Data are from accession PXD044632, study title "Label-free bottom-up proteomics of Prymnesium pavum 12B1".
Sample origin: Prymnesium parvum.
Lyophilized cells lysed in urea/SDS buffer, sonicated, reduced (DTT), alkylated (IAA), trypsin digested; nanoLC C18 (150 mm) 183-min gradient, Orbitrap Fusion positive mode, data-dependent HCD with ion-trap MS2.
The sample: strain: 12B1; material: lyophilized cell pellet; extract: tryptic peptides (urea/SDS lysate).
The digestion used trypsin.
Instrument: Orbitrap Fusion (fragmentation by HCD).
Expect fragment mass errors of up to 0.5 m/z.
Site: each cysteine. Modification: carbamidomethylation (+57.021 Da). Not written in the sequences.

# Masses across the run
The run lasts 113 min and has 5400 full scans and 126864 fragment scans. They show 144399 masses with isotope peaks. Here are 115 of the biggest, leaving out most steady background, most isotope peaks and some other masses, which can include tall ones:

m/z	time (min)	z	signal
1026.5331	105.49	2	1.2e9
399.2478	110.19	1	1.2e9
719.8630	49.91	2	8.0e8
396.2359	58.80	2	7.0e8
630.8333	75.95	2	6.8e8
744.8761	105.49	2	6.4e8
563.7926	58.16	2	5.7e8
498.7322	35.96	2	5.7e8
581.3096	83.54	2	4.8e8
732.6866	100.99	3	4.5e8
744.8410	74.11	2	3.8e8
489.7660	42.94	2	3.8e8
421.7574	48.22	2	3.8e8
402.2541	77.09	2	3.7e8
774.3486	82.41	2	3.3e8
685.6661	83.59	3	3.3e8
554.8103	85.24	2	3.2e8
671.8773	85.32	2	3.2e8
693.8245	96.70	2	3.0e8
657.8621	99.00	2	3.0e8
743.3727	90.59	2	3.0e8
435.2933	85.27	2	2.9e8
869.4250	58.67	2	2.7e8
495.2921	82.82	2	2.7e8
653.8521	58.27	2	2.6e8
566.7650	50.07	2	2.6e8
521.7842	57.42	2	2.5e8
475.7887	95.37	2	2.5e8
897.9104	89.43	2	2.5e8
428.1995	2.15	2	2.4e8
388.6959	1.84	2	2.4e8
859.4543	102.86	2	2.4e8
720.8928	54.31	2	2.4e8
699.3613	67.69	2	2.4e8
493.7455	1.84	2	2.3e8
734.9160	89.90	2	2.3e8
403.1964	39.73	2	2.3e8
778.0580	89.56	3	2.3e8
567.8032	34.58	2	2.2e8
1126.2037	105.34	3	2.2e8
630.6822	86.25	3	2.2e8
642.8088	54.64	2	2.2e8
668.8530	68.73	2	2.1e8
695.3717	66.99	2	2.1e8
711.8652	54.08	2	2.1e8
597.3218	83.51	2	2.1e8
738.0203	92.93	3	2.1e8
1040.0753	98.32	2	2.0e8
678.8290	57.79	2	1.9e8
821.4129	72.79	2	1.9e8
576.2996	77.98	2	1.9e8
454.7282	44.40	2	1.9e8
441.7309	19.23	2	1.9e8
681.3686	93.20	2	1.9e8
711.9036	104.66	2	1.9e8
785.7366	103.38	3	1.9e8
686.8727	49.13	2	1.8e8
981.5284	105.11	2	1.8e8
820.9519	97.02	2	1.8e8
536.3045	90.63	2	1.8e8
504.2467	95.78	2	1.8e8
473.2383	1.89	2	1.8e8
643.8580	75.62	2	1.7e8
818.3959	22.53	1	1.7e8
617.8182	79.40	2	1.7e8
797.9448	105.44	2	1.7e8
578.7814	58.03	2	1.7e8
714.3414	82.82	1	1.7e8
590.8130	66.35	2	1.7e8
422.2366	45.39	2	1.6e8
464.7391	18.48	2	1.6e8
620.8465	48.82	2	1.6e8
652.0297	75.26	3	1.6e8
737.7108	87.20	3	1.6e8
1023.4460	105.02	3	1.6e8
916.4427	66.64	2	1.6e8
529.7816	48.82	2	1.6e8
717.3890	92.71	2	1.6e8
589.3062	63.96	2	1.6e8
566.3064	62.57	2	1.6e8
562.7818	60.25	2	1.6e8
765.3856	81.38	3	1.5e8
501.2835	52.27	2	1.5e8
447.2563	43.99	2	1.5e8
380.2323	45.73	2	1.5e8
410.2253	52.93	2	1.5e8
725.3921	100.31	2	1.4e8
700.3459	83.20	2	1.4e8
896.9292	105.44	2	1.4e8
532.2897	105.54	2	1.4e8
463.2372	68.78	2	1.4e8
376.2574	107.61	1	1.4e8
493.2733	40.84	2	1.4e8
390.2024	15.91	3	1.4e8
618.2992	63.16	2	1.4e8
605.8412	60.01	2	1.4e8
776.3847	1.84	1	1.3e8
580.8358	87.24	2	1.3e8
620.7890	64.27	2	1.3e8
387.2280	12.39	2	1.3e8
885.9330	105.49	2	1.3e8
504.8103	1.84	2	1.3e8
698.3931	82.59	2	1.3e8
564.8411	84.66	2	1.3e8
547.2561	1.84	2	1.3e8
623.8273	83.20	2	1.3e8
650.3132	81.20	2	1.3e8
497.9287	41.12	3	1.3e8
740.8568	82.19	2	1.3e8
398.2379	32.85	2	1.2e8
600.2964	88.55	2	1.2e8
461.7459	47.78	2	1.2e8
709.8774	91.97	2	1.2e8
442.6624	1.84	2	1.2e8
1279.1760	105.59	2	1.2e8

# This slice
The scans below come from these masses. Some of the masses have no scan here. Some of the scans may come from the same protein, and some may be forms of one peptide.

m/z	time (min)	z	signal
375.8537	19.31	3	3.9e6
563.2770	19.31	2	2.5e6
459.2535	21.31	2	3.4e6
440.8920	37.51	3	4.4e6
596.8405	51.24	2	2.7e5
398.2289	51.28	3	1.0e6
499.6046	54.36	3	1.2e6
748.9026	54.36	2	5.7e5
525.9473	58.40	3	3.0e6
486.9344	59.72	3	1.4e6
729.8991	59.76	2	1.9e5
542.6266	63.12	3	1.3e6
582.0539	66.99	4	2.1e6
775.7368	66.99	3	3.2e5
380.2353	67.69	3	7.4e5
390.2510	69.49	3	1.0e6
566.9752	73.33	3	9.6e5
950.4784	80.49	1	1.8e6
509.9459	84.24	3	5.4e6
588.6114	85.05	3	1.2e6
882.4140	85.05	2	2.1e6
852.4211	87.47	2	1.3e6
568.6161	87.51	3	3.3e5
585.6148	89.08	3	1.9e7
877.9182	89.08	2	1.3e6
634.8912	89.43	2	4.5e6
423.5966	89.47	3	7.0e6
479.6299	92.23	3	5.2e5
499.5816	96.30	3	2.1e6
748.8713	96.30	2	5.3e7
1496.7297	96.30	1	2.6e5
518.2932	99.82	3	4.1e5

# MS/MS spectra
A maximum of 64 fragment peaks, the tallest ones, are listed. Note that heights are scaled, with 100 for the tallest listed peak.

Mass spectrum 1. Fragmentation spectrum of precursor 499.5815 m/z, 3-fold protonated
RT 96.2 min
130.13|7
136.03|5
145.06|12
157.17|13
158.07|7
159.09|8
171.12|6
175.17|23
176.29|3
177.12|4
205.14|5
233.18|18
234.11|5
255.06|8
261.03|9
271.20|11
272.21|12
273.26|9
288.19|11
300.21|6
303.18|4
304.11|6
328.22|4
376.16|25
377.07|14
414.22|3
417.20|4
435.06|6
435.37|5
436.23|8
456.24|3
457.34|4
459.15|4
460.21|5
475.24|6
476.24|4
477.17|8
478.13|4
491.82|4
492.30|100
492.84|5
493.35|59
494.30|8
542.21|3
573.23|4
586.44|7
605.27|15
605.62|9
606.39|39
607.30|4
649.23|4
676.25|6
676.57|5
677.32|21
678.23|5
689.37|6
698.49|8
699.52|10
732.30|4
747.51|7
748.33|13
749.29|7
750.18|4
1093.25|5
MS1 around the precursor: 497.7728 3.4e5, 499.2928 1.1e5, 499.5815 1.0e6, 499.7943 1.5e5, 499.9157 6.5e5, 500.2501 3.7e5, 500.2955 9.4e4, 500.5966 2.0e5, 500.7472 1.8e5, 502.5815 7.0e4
What each peak is:
y4: 492.30
y1: 175.17
y12^2: 677.32
y1-18: 157.17
b2: 145.06
y2: 288.19
y2-17: 271.20
b12^2: 605.62
y7: 747.51
y4-17: 475.24
y3: 435.37
imm. Y: 136.03
y5^2: 303.18
b7-18: 732.30
Peptide call: GSPYDTEAAIGFLR
P(correct): 99%

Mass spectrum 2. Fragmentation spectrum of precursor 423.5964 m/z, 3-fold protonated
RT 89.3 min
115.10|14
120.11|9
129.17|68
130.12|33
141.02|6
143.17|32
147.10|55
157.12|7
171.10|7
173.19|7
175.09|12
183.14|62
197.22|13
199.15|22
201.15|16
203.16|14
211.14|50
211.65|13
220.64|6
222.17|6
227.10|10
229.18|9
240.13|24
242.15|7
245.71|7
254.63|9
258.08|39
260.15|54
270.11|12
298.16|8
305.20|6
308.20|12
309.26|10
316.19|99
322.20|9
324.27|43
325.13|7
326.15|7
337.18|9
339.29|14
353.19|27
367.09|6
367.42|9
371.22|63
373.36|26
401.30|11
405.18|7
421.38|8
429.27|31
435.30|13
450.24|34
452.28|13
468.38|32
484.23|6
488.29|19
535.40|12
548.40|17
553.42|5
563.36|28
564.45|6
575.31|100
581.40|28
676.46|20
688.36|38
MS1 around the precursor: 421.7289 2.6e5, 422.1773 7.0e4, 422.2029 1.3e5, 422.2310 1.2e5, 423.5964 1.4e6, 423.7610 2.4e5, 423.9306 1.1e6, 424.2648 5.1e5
What each peak is:
y5: 575.31
y1: 147.10
y2: 260.15
b2: 258.08
y6: 688.36
b4-18: 450.24
b4: 468.38
b5: 581.40
b5-18: 563.36
y3: 373.36
b2-18: 240.13
b6-18: 676.46
y4: 488.29
y7^2: 401.30
b3-18: 337.18
y2-18: 242.15
b5-18 13C: 564.45
Peptide call: EKPILISDLLK
P(correct): 99%

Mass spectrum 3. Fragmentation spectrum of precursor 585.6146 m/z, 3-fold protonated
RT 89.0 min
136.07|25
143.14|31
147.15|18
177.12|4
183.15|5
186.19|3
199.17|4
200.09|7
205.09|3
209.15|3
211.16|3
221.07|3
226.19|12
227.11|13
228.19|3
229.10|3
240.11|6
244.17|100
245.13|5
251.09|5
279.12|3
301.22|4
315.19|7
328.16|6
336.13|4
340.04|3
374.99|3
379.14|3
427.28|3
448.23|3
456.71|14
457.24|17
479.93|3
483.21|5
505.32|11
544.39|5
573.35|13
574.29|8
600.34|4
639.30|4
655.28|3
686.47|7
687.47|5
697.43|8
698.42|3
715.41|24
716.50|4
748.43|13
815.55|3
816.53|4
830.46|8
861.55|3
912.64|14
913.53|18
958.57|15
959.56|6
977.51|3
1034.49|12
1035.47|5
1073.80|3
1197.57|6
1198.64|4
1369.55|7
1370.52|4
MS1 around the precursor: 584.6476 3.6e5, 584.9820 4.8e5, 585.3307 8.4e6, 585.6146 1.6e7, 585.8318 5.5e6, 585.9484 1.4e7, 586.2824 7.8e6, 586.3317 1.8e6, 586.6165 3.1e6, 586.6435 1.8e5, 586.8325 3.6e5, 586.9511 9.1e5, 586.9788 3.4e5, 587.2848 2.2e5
What each peak is:
y2: 244.17
b2: 143.14
imm. Y: 136.07
y1: 147.15
y9: 958.57
y2-17: 227.11
y7: 748.43
y2-18: 226.19
b4: 315.19
b3: 200.09
y9 13C: 959.56
y5: 544.39
y12^2: 639.30
y8: 861.55
y9^2: 479.93
Peptide call: AAGDYGFDPLGFGKDPK
P(correct): 99%

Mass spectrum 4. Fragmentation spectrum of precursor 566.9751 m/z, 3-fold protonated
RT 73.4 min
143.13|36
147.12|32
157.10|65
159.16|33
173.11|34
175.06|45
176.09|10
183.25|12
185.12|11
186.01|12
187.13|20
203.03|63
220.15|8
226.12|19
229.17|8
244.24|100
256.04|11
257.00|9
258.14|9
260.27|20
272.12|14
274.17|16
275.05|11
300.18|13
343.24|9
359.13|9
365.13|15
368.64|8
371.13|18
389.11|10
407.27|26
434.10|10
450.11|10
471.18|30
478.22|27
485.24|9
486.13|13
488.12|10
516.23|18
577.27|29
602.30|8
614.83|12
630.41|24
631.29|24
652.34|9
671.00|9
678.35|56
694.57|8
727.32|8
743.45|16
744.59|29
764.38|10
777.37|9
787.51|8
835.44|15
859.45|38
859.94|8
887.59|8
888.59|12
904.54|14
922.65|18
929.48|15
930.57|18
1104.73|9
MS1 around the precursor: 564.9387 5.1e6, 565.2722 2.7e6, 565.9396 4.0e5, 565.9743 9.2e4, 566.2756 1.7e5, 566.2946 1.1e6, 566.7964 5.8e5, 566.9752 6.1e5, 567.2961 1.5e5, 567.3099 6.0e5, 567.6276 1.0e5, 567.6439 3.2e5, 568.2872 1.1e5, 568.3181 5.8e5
What each peak is:
y2: 244.24
y6: 678.35
a2: 143.13
y1: 147.12
b4: 471.18
y5: 577.27
y4: 478.22
y3: 407.27
y2-18: 226.12
b8: 835.44
y12^2: 614.83
b7: 764.38
y7 or b15^2: 777.37
b12-18^2: 602.30
Peptide call: GIYHPPVASVTVAYPK
P(correct): 99%

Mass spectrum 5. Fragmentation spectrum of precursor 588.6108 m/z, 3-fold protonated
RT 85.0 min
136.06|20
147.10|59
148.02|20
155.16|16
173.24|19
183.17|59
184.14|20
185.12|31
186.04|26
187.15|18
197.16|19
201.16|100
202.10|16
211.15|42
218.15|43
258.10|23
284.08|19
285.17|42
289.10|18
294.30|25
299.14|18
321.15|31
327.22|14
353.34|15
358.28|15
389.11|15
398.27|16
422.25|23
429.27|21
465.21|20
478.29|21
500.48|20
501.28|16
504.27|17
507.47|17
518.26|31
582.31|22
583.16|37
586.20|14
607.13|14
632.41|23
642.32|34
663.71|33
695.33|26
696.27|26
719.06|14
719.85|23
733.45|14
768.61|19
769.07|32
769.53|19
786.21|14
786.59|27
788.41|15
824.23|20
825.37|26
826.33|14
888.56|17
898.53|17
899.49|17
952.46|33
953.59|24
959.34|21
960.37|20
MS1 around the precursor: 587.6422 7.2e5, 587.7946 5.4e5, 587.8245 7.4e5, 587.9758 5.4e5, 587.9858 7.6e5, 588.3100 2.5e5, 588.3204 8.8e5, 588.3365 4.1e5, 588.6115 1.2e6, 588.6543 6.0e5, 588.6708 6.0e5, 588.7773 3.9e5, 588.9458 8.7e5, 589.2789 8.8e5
What each peak is:
y1: 147.10
y3^2: 183.17
b3: 285.17
b6: 642.32
y9: 952.46
y6: 695.33
y2: 294.30
y9 13C: 953.59
y4: 422.25
y5: 582.31
b4: 398.27
Peptide call: VNAIEDVAGAELCGAM[+15.9949]K
P(correct): 99%

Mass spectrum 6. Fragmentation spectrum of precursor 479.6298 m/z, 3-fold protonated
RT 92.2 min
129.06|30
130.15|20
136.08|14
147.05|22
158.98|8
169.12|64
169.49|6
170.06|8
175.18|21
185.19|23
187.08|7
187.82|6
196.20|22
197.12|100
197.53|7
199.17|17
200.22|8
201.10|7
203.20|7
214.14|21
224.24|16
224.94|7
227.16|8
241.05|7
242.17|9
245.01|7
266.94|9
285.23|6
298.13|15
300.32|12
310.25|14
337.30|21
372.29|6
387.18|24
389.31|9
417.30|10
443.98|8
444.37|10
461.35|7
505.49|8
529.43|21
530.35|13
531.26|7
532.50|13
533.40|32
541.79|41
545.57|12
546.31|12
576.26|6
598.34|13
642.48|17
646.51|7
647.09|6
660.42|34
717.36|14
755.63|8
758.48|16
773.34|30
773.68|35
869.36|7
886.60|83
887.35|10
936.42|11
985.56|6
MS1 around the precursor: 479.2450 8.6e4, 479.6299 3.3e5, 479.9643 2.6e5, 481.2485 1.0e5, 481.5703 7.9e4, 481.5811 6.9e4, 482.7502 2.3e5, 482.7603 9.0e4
What each peak is:
y7: 886.60
y9^2: 541.79
y6: 773.68
y5: 660.42
y1-18: 129.06
y6^2: 387.18
y1: 147.05
b3-18: 337.30
a2: 214.14
y5-18: 642.48
b2-18: 224.24
y10^2: 598.34
y4: 545.57
y3: 389.31
b2: 242.17
y7^2: 443.98
y3-17: 372.29
y8: 985.56
Peptide call: QILPVIIDRLEK
P(correct): 99%

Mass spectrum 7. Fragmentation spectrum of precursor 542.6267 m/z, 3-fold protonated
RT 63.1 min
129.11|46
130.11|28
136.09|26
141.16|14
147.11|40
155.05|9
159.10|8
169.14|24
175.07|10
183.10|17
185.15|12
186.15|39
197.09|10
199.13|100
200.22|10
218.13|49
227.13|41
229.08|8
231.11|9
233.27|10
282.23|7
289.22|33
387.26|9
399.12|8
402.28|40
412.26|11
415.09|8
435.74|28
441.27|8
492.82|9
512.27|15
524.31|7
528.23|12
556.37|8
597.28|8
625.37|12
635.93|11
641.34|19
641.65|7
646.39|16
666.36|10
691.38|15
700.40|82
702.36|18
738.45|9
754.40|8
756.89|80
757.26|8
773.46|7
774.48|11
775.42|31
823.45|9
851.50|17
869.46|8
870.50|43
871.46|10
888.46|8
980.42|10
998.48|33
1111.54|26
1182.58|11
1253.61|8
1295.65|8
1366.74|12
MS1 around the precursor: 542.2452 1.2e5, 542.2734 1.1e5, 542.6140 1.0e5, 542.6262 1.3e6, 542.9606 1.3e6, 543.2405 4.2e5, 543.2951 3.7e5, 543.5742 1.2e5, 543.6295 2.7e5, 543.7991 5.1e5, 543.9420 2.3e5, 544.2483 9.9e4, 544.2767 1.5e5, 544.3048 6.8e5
What each peak is:
a2: 199.13
y12^2: 700.40
y13^2: 756.89
y2: 218.13
y1-18: 129.11
b2: 227.13
y1: 147.11
y4: 402.28
y3: 289.22
y7: 775.42
y8-18^2: 435.74
b5: 641.34
b7: 851.50
y6: 646.39
y12-18^2: 691.38
b4: 512.27
y11^2: 635.93
b8: 980.42
b6: 738.45
y11-17: 1253.61
y8: 888.46
Peptide call: IIEREPLEEDLAAK
P(correct): 99%

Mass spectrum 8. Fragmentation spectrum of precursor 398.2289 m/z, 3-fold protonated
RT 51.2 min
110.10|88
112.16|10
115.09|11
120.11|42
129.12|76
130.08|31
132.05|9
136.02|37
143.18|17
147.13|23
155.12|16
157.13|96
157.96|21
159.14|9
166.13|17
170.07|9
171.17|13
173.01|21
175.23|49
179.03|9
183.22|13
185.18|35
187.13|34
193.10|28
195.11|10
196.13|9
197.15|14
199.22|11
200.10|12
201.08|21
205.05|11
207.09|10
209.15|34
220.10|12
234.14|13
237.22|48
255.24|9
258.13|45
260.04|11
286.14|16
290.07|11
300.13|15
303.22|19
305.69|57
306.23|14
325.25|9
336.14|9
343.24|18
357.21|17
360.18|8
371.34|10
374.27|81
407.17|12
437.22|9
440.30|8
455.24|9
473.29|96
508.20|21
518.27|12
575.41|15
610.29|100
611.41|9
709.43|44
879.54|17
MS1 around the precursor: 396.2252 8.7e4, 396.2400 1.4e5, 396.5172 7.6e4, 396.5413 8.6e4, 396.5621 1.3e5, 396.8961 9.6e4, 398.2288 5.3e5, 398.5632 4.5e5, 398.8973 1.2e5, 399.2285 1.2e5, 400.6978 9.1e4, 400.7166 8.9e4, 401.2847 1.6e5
What each peak is:
y6: 610.29
a2 or y1-18: 157.13
y5: 473.29
imm. H: 110.10
y4: 374.27
y6^2: 305.69
y1: 175.23
y7^3 or y5^2: 237.22
y7: 709.43
b2: 185.18
y3: 303.22
a4: 343.24
y9: 879.54
y4-17: 357.21
y3-17 or a3: 286.14
b4: 371.34
y6 13C: 611.41
y9^2: 440.30
Peptide call: LAEGLVHVAGAR
P(correct): 99%

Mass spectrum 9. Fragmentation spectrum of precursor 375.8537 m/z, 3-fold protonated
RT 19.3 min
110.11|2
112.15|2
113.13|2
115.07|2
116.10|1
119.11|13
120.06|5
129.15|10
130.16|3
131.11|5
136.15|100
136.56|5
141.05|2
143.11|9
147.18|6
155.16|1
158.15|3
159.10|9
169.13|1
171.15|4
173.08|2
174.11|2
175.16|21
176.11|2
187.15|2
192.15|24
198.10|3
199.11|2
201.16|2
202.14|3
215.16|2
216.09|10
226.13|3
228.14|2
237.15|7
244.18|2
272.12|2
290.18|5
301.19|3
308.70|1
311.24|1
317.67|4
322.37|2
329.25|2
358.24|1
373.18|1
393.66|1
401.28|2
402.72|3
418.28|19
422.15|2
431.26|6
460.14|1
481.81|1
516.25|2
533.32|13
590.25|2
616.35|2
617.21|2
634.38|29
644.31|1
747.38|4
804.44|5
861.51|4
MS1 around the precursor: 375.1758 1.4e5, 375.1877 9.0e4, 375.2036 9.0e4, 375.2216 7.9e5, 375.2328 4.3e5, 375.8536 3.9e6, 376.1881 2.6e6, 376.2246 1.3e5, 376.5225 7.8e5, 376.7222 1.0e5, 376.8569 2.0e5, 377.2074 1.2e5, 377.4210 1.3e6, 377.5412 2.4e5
What each peak is:
imm. Y: 136.15
y5: 634.38
y1: 175.16
y3: 418.28
y4: 533.32
a2: 237.15
y8^2: 431.26
y7: 804.44
y2: 290.18
y8: 861.51
y5^2: 317.67
y6: 747.38
y7^2: 402.72
y1-17: 158.15
y3-17: 401.28
y4-17: 516.25
y5-18: 616.35
Peptide call: YTGGLTDKDR
P(correct): 99%

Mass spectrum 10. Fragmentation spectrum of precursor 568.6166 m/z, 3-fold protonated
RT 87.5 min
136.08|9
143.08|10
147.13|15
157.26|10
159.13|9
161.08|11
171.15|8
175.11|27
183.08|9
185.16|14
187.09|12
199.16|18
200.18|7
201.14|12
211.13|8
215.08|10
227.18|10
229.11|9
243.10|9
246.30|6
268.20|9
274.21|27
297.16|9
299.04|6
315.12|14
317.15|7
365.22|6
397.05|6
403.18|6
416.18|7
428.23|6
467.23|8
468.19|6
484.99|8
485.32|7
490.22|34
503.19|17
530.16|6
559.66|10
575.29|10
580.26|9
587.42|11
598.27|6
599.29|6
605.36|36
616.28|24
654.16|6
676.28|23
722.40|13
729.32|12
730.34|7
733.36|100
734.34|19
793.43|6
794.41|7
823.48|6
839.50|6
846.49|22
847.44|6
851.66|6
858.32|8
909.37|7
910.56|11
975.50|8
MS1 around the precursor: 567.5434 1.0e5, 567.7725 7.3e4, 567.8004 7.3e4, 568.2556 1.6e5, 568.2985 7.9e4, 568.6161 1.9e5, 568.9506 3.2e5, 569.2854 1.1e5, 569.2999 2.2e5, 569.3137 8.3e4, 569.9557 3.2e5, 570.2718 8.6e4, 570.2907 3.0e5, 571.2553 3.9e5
What each peak is:
y7: 733.36
y5: 605.36
y4: 490.22
y2: 274.21
y1: 175.11
b6: 616.28
y6: 676.28
y8: 846.49
y7 13C: 734.34
b5: 503.19
b7: 729.32
a2: 161.08
b2-18: 171.15
b8: 858.32
y9: 975.50
b7 13C: 730.34
b3: 317.15
b3-18: 299.04
y3: 403.18
b6-18: 598.27
y8 13C: 847.44
Peptide call: STQADILELGADSEVR
P(correct): 99%

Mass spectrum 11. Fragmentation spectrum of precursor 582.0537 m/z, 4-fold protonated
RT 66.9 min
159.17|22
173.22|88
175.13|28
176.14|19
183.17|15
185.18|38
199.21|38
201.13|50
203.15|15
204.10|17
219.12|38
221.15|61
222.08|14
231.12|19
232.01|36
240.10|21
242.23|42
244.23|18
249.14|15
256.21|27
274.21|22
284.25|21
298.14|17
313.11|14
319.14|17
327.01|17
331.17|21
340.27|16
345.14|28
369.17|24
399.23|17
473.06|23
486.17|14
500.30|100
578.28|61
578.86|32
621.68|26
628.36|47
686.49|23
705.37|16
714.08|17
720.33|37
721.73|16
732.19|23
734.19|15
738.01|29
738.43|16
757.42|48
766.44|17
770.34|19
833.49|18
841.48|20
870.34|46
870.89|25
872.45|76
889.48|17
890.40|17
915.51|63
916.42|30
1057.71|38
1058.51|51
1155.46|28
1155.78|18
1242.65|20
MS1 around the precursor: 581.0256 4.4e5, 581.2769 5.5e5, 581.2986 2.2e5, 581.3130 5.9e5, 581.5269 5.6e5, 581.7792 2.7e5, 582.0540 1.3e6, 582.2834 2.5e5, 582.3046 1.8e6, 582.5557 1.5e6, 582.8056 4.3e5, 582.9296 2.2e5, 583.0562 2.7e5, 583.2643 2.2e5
What each peak is:
y4: 500.30
a2: 173.22
y7: 872.45
y8: 1058.51
b2: 201.13
y6: 757.42
y5: 628.36
y15^2: 870.34
b4: 345.14
y1: 175.13
y9: 1155.46
y10^2: 621.68
y11^2: 686.49
imm. W: 159.17
b3-18: 240.10
y10: 1242.65
b8-18: 766.44
y12^2: 721.73
b2-18: 183.17
Peptide call: ISGSLKPTVAESPWDEKPVER
P(correct): 99%

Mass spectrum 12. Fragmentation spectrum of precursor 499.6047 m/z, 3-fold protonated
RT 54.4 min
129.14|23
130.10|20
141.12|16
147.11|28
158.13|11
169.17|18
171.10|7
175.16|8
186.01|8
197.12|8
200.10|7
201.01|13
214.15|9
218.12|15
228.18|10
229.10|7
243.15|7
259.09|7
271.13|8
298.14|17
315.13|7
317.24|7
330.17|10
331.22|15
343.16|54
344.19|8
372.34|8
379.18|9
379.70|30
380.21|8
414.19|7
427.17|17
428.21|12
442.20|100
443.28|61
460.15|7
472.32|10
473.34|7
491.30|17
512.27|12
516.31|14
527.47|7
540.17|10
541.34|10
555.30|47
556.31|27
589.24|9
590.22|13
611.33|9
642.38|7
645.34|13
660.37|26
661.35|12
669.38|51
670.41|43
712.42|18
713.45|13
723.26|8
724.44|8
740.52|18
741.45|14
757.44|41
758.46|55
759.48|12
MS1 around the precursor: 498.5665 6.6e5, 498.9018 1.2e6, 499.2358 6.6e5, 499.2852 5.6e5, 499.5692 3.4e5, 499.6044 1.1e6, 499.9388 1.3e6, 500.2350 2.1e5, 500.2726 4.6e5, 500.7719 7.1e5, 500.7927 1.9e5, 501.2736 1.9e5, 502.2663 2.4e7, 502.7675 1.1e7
What each peak is:
b4: 442.20
b3: 343.16
b6: 669.38
b5: 555.30
y7: 757.44
y7^2: 379.70
y1: 147.11
y6: 660.37
a1 or y1-18: 129.14
y3: 331.22
y2: 218.12
y6 13C: 661.35
b2: 228.18
y5: 589.24
y4: 460.15
y6-18: 642.38
a3: 315.13
Peptide call: RADVINAPAEELAK
P(correct): 99%

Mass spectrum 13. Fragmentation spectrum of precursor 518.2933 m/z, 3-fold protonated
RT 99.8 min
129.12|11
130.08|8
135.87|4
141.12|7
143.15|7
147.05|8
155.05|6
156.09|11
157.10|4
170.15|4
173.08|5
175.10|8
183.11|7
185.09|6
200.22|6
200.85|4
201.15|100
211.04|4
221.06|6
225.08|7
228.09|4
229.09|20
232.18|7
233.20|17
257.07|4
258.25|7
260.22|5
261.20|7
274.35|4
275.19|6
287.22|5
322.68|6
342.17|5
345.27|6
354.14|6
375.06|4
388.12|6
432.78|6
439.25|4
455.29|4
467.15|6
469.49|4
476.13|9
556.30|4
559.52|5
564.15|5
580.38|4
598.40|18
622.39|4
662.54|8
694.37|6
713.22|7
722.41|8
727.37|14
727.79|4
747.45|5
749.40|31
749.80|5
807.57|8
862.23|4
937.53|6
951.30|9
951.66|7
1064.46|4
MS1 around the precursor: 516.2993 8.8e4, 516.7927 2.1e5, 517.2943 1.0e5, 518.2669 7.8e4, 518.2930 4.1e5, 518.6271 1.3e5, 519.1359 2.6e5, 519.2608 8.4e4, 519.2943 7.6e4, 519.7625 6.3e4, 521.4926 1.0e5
What each peak is:
a2: 201.15
b2: 229.09
y5: 598.40
y6: 727.37
y1-18 or y2-18^2: 129.12
y8^2: 476.13
y8: 951.30
y1: 147.05
b6^2: 345.27
y2: 275.19
y7^2: 432.78
b3: 342.17
y5-18: 580.38
b2-18: 211.04
Peptide call: DILFLSHEPLLQK
P(correct): 99%

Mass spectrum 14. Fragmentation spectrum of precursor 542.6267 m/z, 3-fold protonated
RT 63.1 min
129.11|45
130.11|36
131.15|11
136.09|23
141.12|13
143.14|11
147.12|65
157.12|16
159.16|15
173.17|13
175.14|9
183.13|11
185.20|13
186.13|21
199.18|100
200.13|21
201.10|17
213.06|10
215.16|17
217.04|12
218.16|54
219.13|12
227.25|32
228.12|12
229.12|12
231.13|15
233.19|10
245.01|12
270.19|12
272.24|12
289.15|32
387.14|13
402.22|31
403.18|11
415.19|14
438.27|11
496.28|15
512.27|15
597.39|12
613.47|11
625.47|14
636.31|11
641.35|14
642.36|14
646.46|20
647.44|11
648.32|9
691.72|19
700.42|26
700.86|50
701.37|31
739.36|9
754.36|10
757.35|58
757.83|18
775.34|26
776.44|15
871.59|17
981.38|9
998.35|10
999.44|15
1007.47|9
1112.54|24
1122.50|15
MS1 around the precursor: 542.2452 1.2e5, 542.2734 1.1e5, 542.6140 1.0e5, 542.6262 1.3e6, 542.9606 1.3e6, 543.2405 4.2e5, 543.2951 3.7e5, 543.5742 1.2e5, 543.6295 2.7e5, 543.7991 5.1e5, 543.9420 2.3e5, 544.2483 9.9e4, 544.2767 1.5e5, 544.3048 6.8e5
The same precursor as scan 7 and at about the same time. Recurring here: scan 7's y2, y3, y4, y6, y7, y11^2, y12^2 and y13^2.
What each peak is:
a2: 199.18
y1: 147.12
y13^2: 757.35
y2: 218.16
y12^2: 700.86
y1-18: 129.11
y3: 289.15
b2: 227.25
y4: 402.22
y7: 775.34
y6: 646.46
y7 13C: 776.44
b4: 512.27
b5: 641.35
y11^2: 636.31
y4 13C: 403.18
y6 13C: 647.44
Peptide call: IIEREPLEEDLAAK
P(correct): 99%

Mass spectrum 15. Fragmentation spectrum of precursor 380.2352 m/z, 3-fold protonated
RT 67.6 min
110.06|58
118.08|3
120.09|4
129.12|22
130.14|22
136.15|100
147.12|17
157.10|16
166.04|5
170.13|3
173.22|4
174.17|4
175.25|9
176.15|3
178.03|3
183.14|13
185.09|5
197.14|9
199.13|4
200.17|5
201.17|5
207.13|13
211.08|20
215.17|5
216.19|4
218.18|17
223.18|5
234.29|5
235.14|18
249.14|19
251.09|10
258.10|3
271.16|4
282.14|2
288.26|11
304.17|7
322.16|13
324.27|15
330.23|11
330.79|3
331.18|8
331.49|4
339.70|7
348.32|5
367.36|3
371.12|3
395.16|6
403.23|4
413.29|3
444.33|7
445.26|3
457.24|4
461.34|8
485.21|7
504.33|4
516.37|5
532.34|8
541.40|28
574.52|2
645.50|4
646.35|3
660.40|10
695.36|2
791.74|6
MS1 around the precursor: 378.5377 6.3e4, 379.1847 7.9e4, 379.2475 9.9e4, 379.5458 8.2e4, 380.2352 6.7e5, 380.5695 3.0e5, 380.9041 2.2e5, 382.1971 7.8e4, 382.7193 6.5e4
What each peak is:
imm. Y: 136.15
imm. H: 110.06
y5: 541.40
y1-17: 130.14
y1-18: 129.12
a2: 249.14
y2: 218.18
y1: 147.12
b3-18: 330.23
y8^3: 288.26
y4: 444.33
y2-17: 201.17
y2-18: 200.17
y5^2: 271.16
y4 13C: 445.26
b6: 695.36
Peptide call: LYAIHPLLAK
P(correct): 99%

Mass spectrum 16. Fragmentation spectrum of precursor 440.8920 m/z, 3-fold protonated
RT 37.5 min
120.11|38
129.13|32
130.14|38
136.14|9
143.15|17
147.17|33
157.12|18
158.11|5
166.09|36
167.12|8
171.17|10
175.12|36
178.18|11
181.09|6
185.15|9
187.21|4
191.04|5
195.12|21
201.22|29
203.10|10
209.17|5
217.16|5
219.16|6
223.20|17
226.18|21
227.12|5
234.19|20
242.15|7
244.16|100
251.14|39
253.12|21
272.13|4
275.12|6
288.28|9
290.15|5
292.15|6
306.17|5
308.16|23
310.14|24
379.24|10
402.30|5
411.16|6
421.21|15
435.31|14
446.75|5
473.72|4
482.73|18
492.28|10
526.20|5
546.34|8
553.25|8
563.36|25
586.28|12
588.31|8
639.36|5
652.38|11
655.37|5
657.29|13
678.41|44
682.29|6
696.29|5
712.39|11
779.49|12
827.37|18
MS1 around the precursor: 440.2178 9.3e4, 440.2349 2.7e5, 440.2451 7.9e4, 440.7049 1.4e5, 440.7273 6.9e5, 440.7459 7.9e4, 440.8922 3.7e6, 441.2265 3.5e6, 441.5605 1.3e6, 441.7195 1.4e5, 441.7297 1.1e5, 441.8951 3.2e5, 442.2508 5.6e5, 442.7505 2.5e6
What each peak is:
y2: 244.16
b2: 251.14
imm. F: 120.11
y1: 147.17
y1-18: 129.13
b3: 308.16
y2-18: 226.18
a2: 223.20
b4: 421.21
b5: 492.28
y5: 553.25
y6: 682.29
b3-18: 290.15
b6: 639.36
Peptide call: IHGIAFEGHDPK
P(correct): 99%

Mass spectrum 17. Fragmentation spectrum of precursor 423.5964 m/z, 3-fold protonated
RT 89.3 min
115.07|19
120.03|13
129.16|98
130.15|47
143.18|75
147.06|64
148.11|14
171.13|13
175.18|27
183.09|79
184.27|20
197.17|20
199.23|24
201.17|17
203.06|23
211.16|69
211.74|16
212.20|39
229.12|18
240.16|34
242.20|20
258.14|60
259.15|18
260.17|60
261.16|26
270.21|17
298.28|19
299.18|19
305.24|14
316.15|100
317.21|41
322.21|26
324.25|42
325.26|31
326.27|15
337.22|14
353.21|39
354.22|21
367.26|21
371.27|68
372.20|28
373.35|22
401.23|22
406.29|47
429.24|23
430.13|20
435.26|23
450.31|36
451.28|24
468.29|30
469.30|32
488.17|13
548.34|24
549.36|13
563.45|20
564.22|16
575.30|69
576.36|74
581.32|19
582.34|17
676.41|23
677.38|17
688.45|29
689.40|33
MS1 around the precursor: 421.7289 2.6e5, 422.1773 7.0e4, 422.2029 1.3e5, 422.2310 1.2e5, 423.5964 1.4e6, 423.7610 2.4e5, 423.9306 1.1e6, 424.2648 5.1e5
Same precursor as scan 2 and at about the same time. Shared peaks include that scan's b4, b5, y1, y2, y4, y5, y6 and y7^2.
What each peak is:
y5: 575.30
y1: 147.06
y2: 260.17
b2: 258.14
b2-18: 240.16
b4: 468.29
y6: 688.45
b6-18: 676.41
y7^2: 401.23
y2-18: 242.20
b5: 581.32
b3-18: 337.22
y4: 488.17
Peptide call: EKPILISDLLK
P(correct): 99%

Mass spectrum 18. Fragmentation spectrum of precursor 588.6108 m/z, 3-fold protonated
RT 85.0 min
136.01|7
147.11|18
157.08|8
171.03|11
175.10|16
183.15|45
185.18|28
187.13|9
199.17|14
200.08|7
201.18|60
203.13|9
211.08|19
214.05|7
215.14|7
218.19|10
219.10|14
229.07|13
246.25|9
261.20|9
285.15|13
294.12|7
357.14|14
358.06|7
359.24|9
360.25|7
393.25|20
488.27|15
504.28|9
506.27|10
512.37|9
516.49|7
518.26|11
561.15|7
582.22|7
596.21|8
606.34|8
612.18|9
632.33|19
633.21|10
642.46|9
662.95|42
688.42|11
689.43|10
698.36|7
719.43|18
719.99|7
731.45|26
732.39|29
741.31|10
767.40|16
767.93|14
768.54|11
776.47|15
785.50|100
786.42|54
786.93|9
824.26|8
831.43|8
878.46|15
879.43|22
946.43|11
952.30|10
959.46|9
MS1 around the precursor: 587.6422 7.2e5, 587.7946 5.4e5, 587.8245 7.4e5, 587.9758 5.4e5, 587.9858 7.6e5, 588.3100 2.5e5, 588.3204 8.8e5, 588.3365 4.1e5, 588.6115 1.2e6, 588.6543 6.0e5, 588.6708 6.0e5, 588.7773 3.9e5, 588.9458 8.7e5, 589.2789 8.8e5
The same precursor as scan 5 and at about the same time. The peaks in common include that scan's b3, b6, y1, y2, y3^2, y5 and y9.
What each peak is:
y3^2: 183.15
b13-18^2: 662.95
y1: 147.11
b3: 285.15
y9: 952.30
b7: 741.31
b6: 642.46
y10^2: 512.37
y2: 294.12
y5: 582.22
b2: 214.05
Peptide call: VNAIEDVAGAELCGAM[+15.9949]K
P(correct): 99%

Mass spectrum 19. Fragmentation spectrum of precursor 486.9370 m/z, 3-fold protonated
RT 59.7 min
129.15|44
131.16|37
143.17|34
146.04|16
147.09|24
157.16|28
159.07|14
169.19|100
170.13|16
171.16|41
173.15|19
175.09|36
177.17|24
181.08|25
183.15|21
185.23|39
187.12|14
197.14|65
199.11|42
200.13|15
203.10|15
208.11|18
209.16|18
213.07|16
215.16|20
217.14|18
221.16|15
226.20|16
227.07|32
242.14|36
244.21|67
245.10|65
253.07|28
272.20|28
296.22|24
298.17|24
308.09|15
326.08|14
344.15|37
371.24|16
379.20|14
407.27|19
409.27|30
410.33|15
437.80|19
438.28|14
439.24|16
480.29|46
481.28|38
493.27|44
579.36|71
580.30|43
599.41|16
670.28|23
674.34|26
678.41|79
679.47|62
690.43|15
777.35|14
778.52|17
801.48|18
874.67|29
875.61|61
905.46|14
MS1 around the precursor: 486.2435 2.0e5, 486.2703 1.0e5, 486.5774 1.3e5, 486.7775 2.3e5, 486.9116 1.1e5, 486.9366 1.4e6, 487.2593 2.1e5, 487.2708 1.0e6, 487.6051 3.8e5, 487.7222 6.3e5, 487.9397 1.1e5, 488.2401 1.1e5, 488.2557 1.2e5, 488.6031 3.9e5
What each peak is:
y6: 678.41
y5: 579.36
y4: 480.29
b3: 344.15
y1: 175.09
b2-18 or y6^3: 227.07
y3: 409.27
y8: 874.67
y1-18: 157.16
y2: 272.20
y8^2: 437.80
a2: 217.14
b4-18: 439.24
y7: 777.35
Peptide call: EDVLQPVVVAHPR
P(correct): 99%

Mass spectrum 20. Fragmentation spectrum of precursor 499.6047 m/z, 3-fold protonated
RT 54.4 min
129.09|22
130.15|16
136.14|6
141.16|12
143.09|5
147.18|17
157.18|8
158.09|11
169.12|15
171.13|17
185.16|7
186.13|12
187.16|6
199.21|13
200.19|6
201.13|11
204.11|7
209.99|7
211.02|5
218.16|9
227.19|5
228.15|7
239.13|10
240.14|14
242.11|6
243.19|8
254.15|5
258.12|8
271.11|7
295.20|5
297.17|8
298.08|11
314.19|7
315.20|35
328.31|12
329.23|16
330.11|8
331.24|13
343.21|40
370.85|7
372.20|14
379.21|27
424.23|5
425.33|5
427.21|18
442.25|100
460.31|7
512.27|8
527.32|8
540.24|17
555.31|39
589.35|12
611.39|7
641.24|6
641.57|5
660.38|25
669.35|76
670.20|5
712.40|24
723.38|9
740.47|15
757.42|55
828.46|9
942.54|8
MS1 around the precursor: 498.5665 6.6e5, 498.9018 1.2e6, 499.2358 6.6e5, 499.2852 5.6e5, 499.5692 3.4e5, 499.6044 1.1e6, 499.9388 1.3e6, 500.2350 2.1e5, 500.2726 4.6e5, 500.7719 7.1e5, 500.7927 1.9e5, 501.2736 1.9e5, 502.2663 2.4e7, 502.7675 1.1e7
The same precursor as scan 12 and at about the same time. The peaks in common include scan 12's y1, y2, y3, y4, y5, y6, y7 and y7^2.
What each peak is:
b4: 442.25
b6: 669.35
y7: 757.42
b3: 343.21
b5: 555.31
a3: 315.20
y7^2: 379.21
y6: 660.38
a1 or y1-18: 129.09
y1: 147.18
b7: 740.47
y3: 331.24
y5: 589.35
y2-17: 201.13
b7-17: 723.38
y2: 218.16
y8: 828.46
a5: 527.32
y9: 942.54
b2: 228.15
y4: 460.31
y3-17: 314.19
y5^2: 295.20
b6 13C: 670.20
b4-18: 424.23
Peptide call: RADVINAPAEELAK
P(correct): 99%

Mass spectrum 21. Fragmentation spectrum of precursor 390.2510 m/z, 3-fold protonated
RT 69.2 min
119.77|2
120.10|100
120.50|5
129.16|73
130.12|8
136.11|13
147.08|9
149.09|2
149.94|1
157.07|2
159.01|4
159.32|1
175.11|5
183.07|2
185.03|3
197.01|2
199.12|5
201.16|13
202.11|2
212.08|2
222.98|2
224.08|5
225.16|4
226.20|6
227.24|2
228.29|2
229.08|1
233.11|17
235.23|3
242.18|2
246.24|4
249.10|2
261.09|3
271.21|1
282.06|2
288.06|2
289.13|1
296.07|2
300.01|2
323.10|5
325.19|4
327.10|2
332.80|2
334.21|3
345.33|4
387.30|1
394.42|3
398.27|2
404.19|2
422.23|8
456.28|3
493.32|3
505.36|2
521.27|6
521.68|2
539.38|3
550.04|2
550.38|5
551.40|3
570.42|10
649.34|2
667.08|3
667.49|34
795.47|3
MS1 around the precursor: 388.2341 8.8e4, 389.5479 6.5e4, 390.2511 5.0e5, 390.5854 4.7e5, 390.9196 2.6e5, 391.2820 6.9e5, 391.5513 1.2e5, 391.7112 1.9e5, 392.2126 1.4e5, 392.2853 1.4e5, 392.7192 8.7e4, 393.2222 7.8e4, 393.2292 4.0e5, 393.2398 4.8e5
What each peak is:
imm. F: 120.10
y1-18: 129.16
y6: 667.49
y5: 570.42
y1: 147.08
y3: 345.33
y2: 246.24
y7: 795.47
y6^2: 334.21
Peptide call: FLIKPPQVVK
P(correct): 90%

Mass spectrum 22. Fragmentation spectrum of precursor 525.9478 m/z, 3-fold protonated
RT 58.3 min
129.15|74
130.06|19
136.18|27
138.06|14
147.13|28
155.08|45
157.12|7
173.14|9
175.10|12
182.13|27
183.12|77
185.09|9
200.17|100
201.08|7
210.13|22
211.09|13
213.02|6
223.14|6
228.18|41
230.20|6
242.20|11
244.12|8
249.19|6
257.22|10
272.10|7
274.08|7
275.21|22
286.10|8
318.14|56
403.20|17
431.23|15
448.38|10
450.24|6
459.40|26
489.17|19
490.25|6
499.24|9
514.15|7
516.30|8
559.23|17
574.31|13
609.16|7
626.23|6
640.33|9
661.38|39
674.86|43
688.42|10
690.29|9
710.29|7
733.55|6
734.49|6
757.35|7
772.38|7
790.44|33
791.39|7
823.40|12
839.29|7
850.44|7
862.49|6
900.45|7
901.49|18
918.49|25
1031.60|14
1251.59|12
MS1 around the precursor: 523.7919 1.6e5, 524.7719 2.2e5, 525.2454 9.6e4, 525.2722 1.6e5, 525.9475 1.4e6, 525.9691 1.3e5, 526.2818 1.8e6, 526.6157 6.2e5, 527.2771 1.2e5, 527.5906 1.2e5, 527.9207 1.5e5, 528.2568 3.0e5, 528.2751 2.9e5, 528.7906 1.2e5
What each peak is:
y2-18: 200.17
b2-18: 183.12
y1-18: 129.15
y1: 147.13
y9 or b9: 918.49
y9-17: 901.49
y8^2: 403.20
b10: 1031.60
y14^2: 688.42
b7-18 or y7-18: 640.33
a2: 173.14
b10^2: 516.30
a3: 244.12
b9-18: 900.45
b3: 272.10
Peptide call: EAASLVSLM[+15.9949]P[+15.9949]GAKAAK
P(correct): 85%

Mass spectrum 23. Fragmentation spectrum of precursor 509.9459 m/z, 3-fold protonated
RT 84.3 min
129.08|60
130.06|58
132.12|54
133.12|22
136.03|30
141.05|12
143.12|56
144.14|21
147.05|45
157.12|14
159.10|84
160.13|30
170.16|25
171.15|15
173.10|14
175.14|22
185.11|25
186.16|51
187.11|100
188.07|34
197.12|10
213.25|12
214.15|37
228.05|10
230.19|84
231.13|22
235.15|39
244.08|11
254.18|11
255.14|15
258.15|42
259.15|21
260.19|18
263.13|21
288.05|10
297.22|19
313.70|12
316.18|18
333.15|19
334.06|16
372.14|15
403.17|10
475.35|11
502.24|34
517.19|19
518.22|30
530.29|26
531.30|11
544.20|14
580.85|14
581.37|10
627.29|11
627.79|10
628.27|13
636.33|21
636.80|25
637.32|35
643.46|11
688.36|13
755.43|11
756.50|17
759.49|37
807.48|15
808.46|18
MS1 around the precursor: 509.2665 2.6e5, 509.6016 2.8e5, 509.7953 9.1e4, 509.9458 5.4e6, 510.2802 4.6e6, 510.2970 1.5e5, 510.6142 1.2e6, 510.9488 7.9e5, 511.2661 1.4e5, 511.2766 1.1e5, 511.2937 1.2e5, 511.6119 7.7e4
What each peak is: no assignments
Peptide call: unassigned

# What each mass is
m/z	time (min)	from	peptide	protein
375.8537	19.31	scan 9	YTGGLTDKDR	NADH dehydrogenase [ubiquinone] flavoprotein 1, mitochondrial (A0AB34IT19)
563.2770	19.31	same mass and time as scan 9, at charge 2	YTGGLTDKDR	NADH dehydrogenase [ubiquinone] flavoprotein 1, mitochondrial (A0AB34IT19)
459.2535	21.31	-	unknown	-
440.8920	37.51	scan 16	IHGIAFEGHDPK	Glycerol-3-phosphate dehydrogenase [NAD(+)] (A0AB34JF36)
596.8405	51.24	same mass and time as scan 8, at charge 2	LAEGLVHVAGAR	UBA domain-containing protein (A0AB34IX26)
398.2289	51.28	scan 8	LAEGLVHVAGAR	UBA domain-containing protein (A0AB34IX26)
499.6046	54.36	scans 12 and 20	RADVINAPAEELAK	glutamate synthase (ferredoxin) (A0AB34JWX6)
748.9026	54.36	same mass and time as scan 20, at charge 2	RADVINAPAEELAK	glutamate synthase (ferredoxin) (A0AB34JWX6)
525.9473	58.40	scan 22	EAASLVSLM[+15.9949]P[+15.9949]GAKAAK	superoxide dismutase (A0AB34JCU8)
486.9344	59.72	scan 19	EDVLQPVVVAHPR	TauD/TfdA-like domain-containing protein (A0AB34K5R7)
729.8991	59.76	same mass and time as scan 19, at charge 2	EDVLQPVVVAHPR	TauD/TfdA-like domain-containing protein (A0AB34K5R7)
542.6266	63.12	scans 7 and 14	IIEREPLEEDLAAK	DNA/RNA-binding protein Alba-like domain-containing protein (A0AB34JZ72)
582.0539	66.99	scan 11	ISGSLKPTVAESPWDEKPVER	Uncharacterized protein (A0AB34IME0)
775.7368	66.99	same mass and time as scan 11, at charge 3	ISGSLKPTVAESPWDEKPVER	Uncharacterized protein (A0AB34IME0)
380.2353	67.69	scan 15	LYAIHPLLAK	Glycosyl transferase family 25 domain-containing protein (A0AB34JAI3)
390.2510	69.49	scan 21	FLIKPPQVVK	Translation initiation factor IF2/IF5 domain-containing protein (A0AB34J7V1)
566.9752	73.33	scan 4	GIYHPPVASVTVAYPK	Protoporphyrinogen oxidase (A0AB34K745)
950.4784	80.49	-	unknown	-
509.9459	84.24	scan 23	unknown	-
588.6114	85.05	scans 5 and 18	VNAIEDVAGAELCGAM[+15.9949]K	Glycerol-3-phosphate dehydrogenase [NAD(+)] (A0AB34JF36)
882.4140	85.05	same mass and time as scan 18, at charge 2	VNAIEDVAGAELCGAM[+15.9949]K	Glycerol-3-phosphate dehydrogenase [NAD(+)] (A0AB34JF36)
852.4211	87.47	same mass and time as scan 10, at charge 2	STQADILELGADSEVR	glutamate synthase (ferredoxin) (A0AB34JWX6)
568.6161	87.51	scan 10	STQADILELGADSEVR	glutamate synthase (ferredoxin) (A0AB34JWX6)
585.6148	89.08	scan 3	AAGDYGFDPLGFGKDPK	Uncharacterized protein (A0AB34JB50)
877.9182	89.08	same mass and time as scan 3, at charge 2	AAGDYGFDPLGFGKDPK	Uncharacterized protein (A0AB34JB50)
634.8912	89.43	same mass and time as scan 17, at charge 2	EKPILISDLLK	Glycerol-3-phosphate dehydrogenase [NAD(+)] (A0AB34JF36)
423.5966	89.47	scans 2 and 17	EKPILISDLLK	Glycerol-3-phosphate dehydrogenase [NAD(+)] (A0AB34JF36)
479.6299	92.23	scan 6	QILPVIIDRLEK	Importin N-terminal domain-containing protein (A0AB34IZT8)
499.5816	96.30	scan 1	GSPYDTEAAIGFLR	Chlorophyll a-b binding protein, chloroplastic (A0AB34K7V6)
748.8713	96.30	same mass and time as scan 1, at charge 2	GSPYDTEAAIGFLR	Chlorophyll a-b binding protein, chloroplastic (A0AB34K7V6)
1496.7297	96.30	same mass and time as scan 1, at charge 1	GSPYDTEAAIGFLR	Chlorophyll a-b binding protein, chloroplastic (A0AB34K7V6)
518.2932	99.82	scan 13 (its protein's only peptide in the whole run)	DILFLSHEPLLQK	Pescadillo homolog (A0AB34JKC3) (rests on one peptide)

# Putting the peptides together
- Scans 2, 5, 16, 17 and 18: 3 peptides of Glycerol-3-phosphate dehydrogenase [NAD(+)] (AB1Y20_003478, A0AB34JF36). These scans cover residues 156-166, 225-241 and 368-379 of its 385 residues.
- Scans 10, 12 and 20: 2 peptides of glutamate synthase (ferredoxin) (AB1Y20_015122, A0AB34JWX6). These scans cover residues 221-236 and 591-604 of its 1612 residues.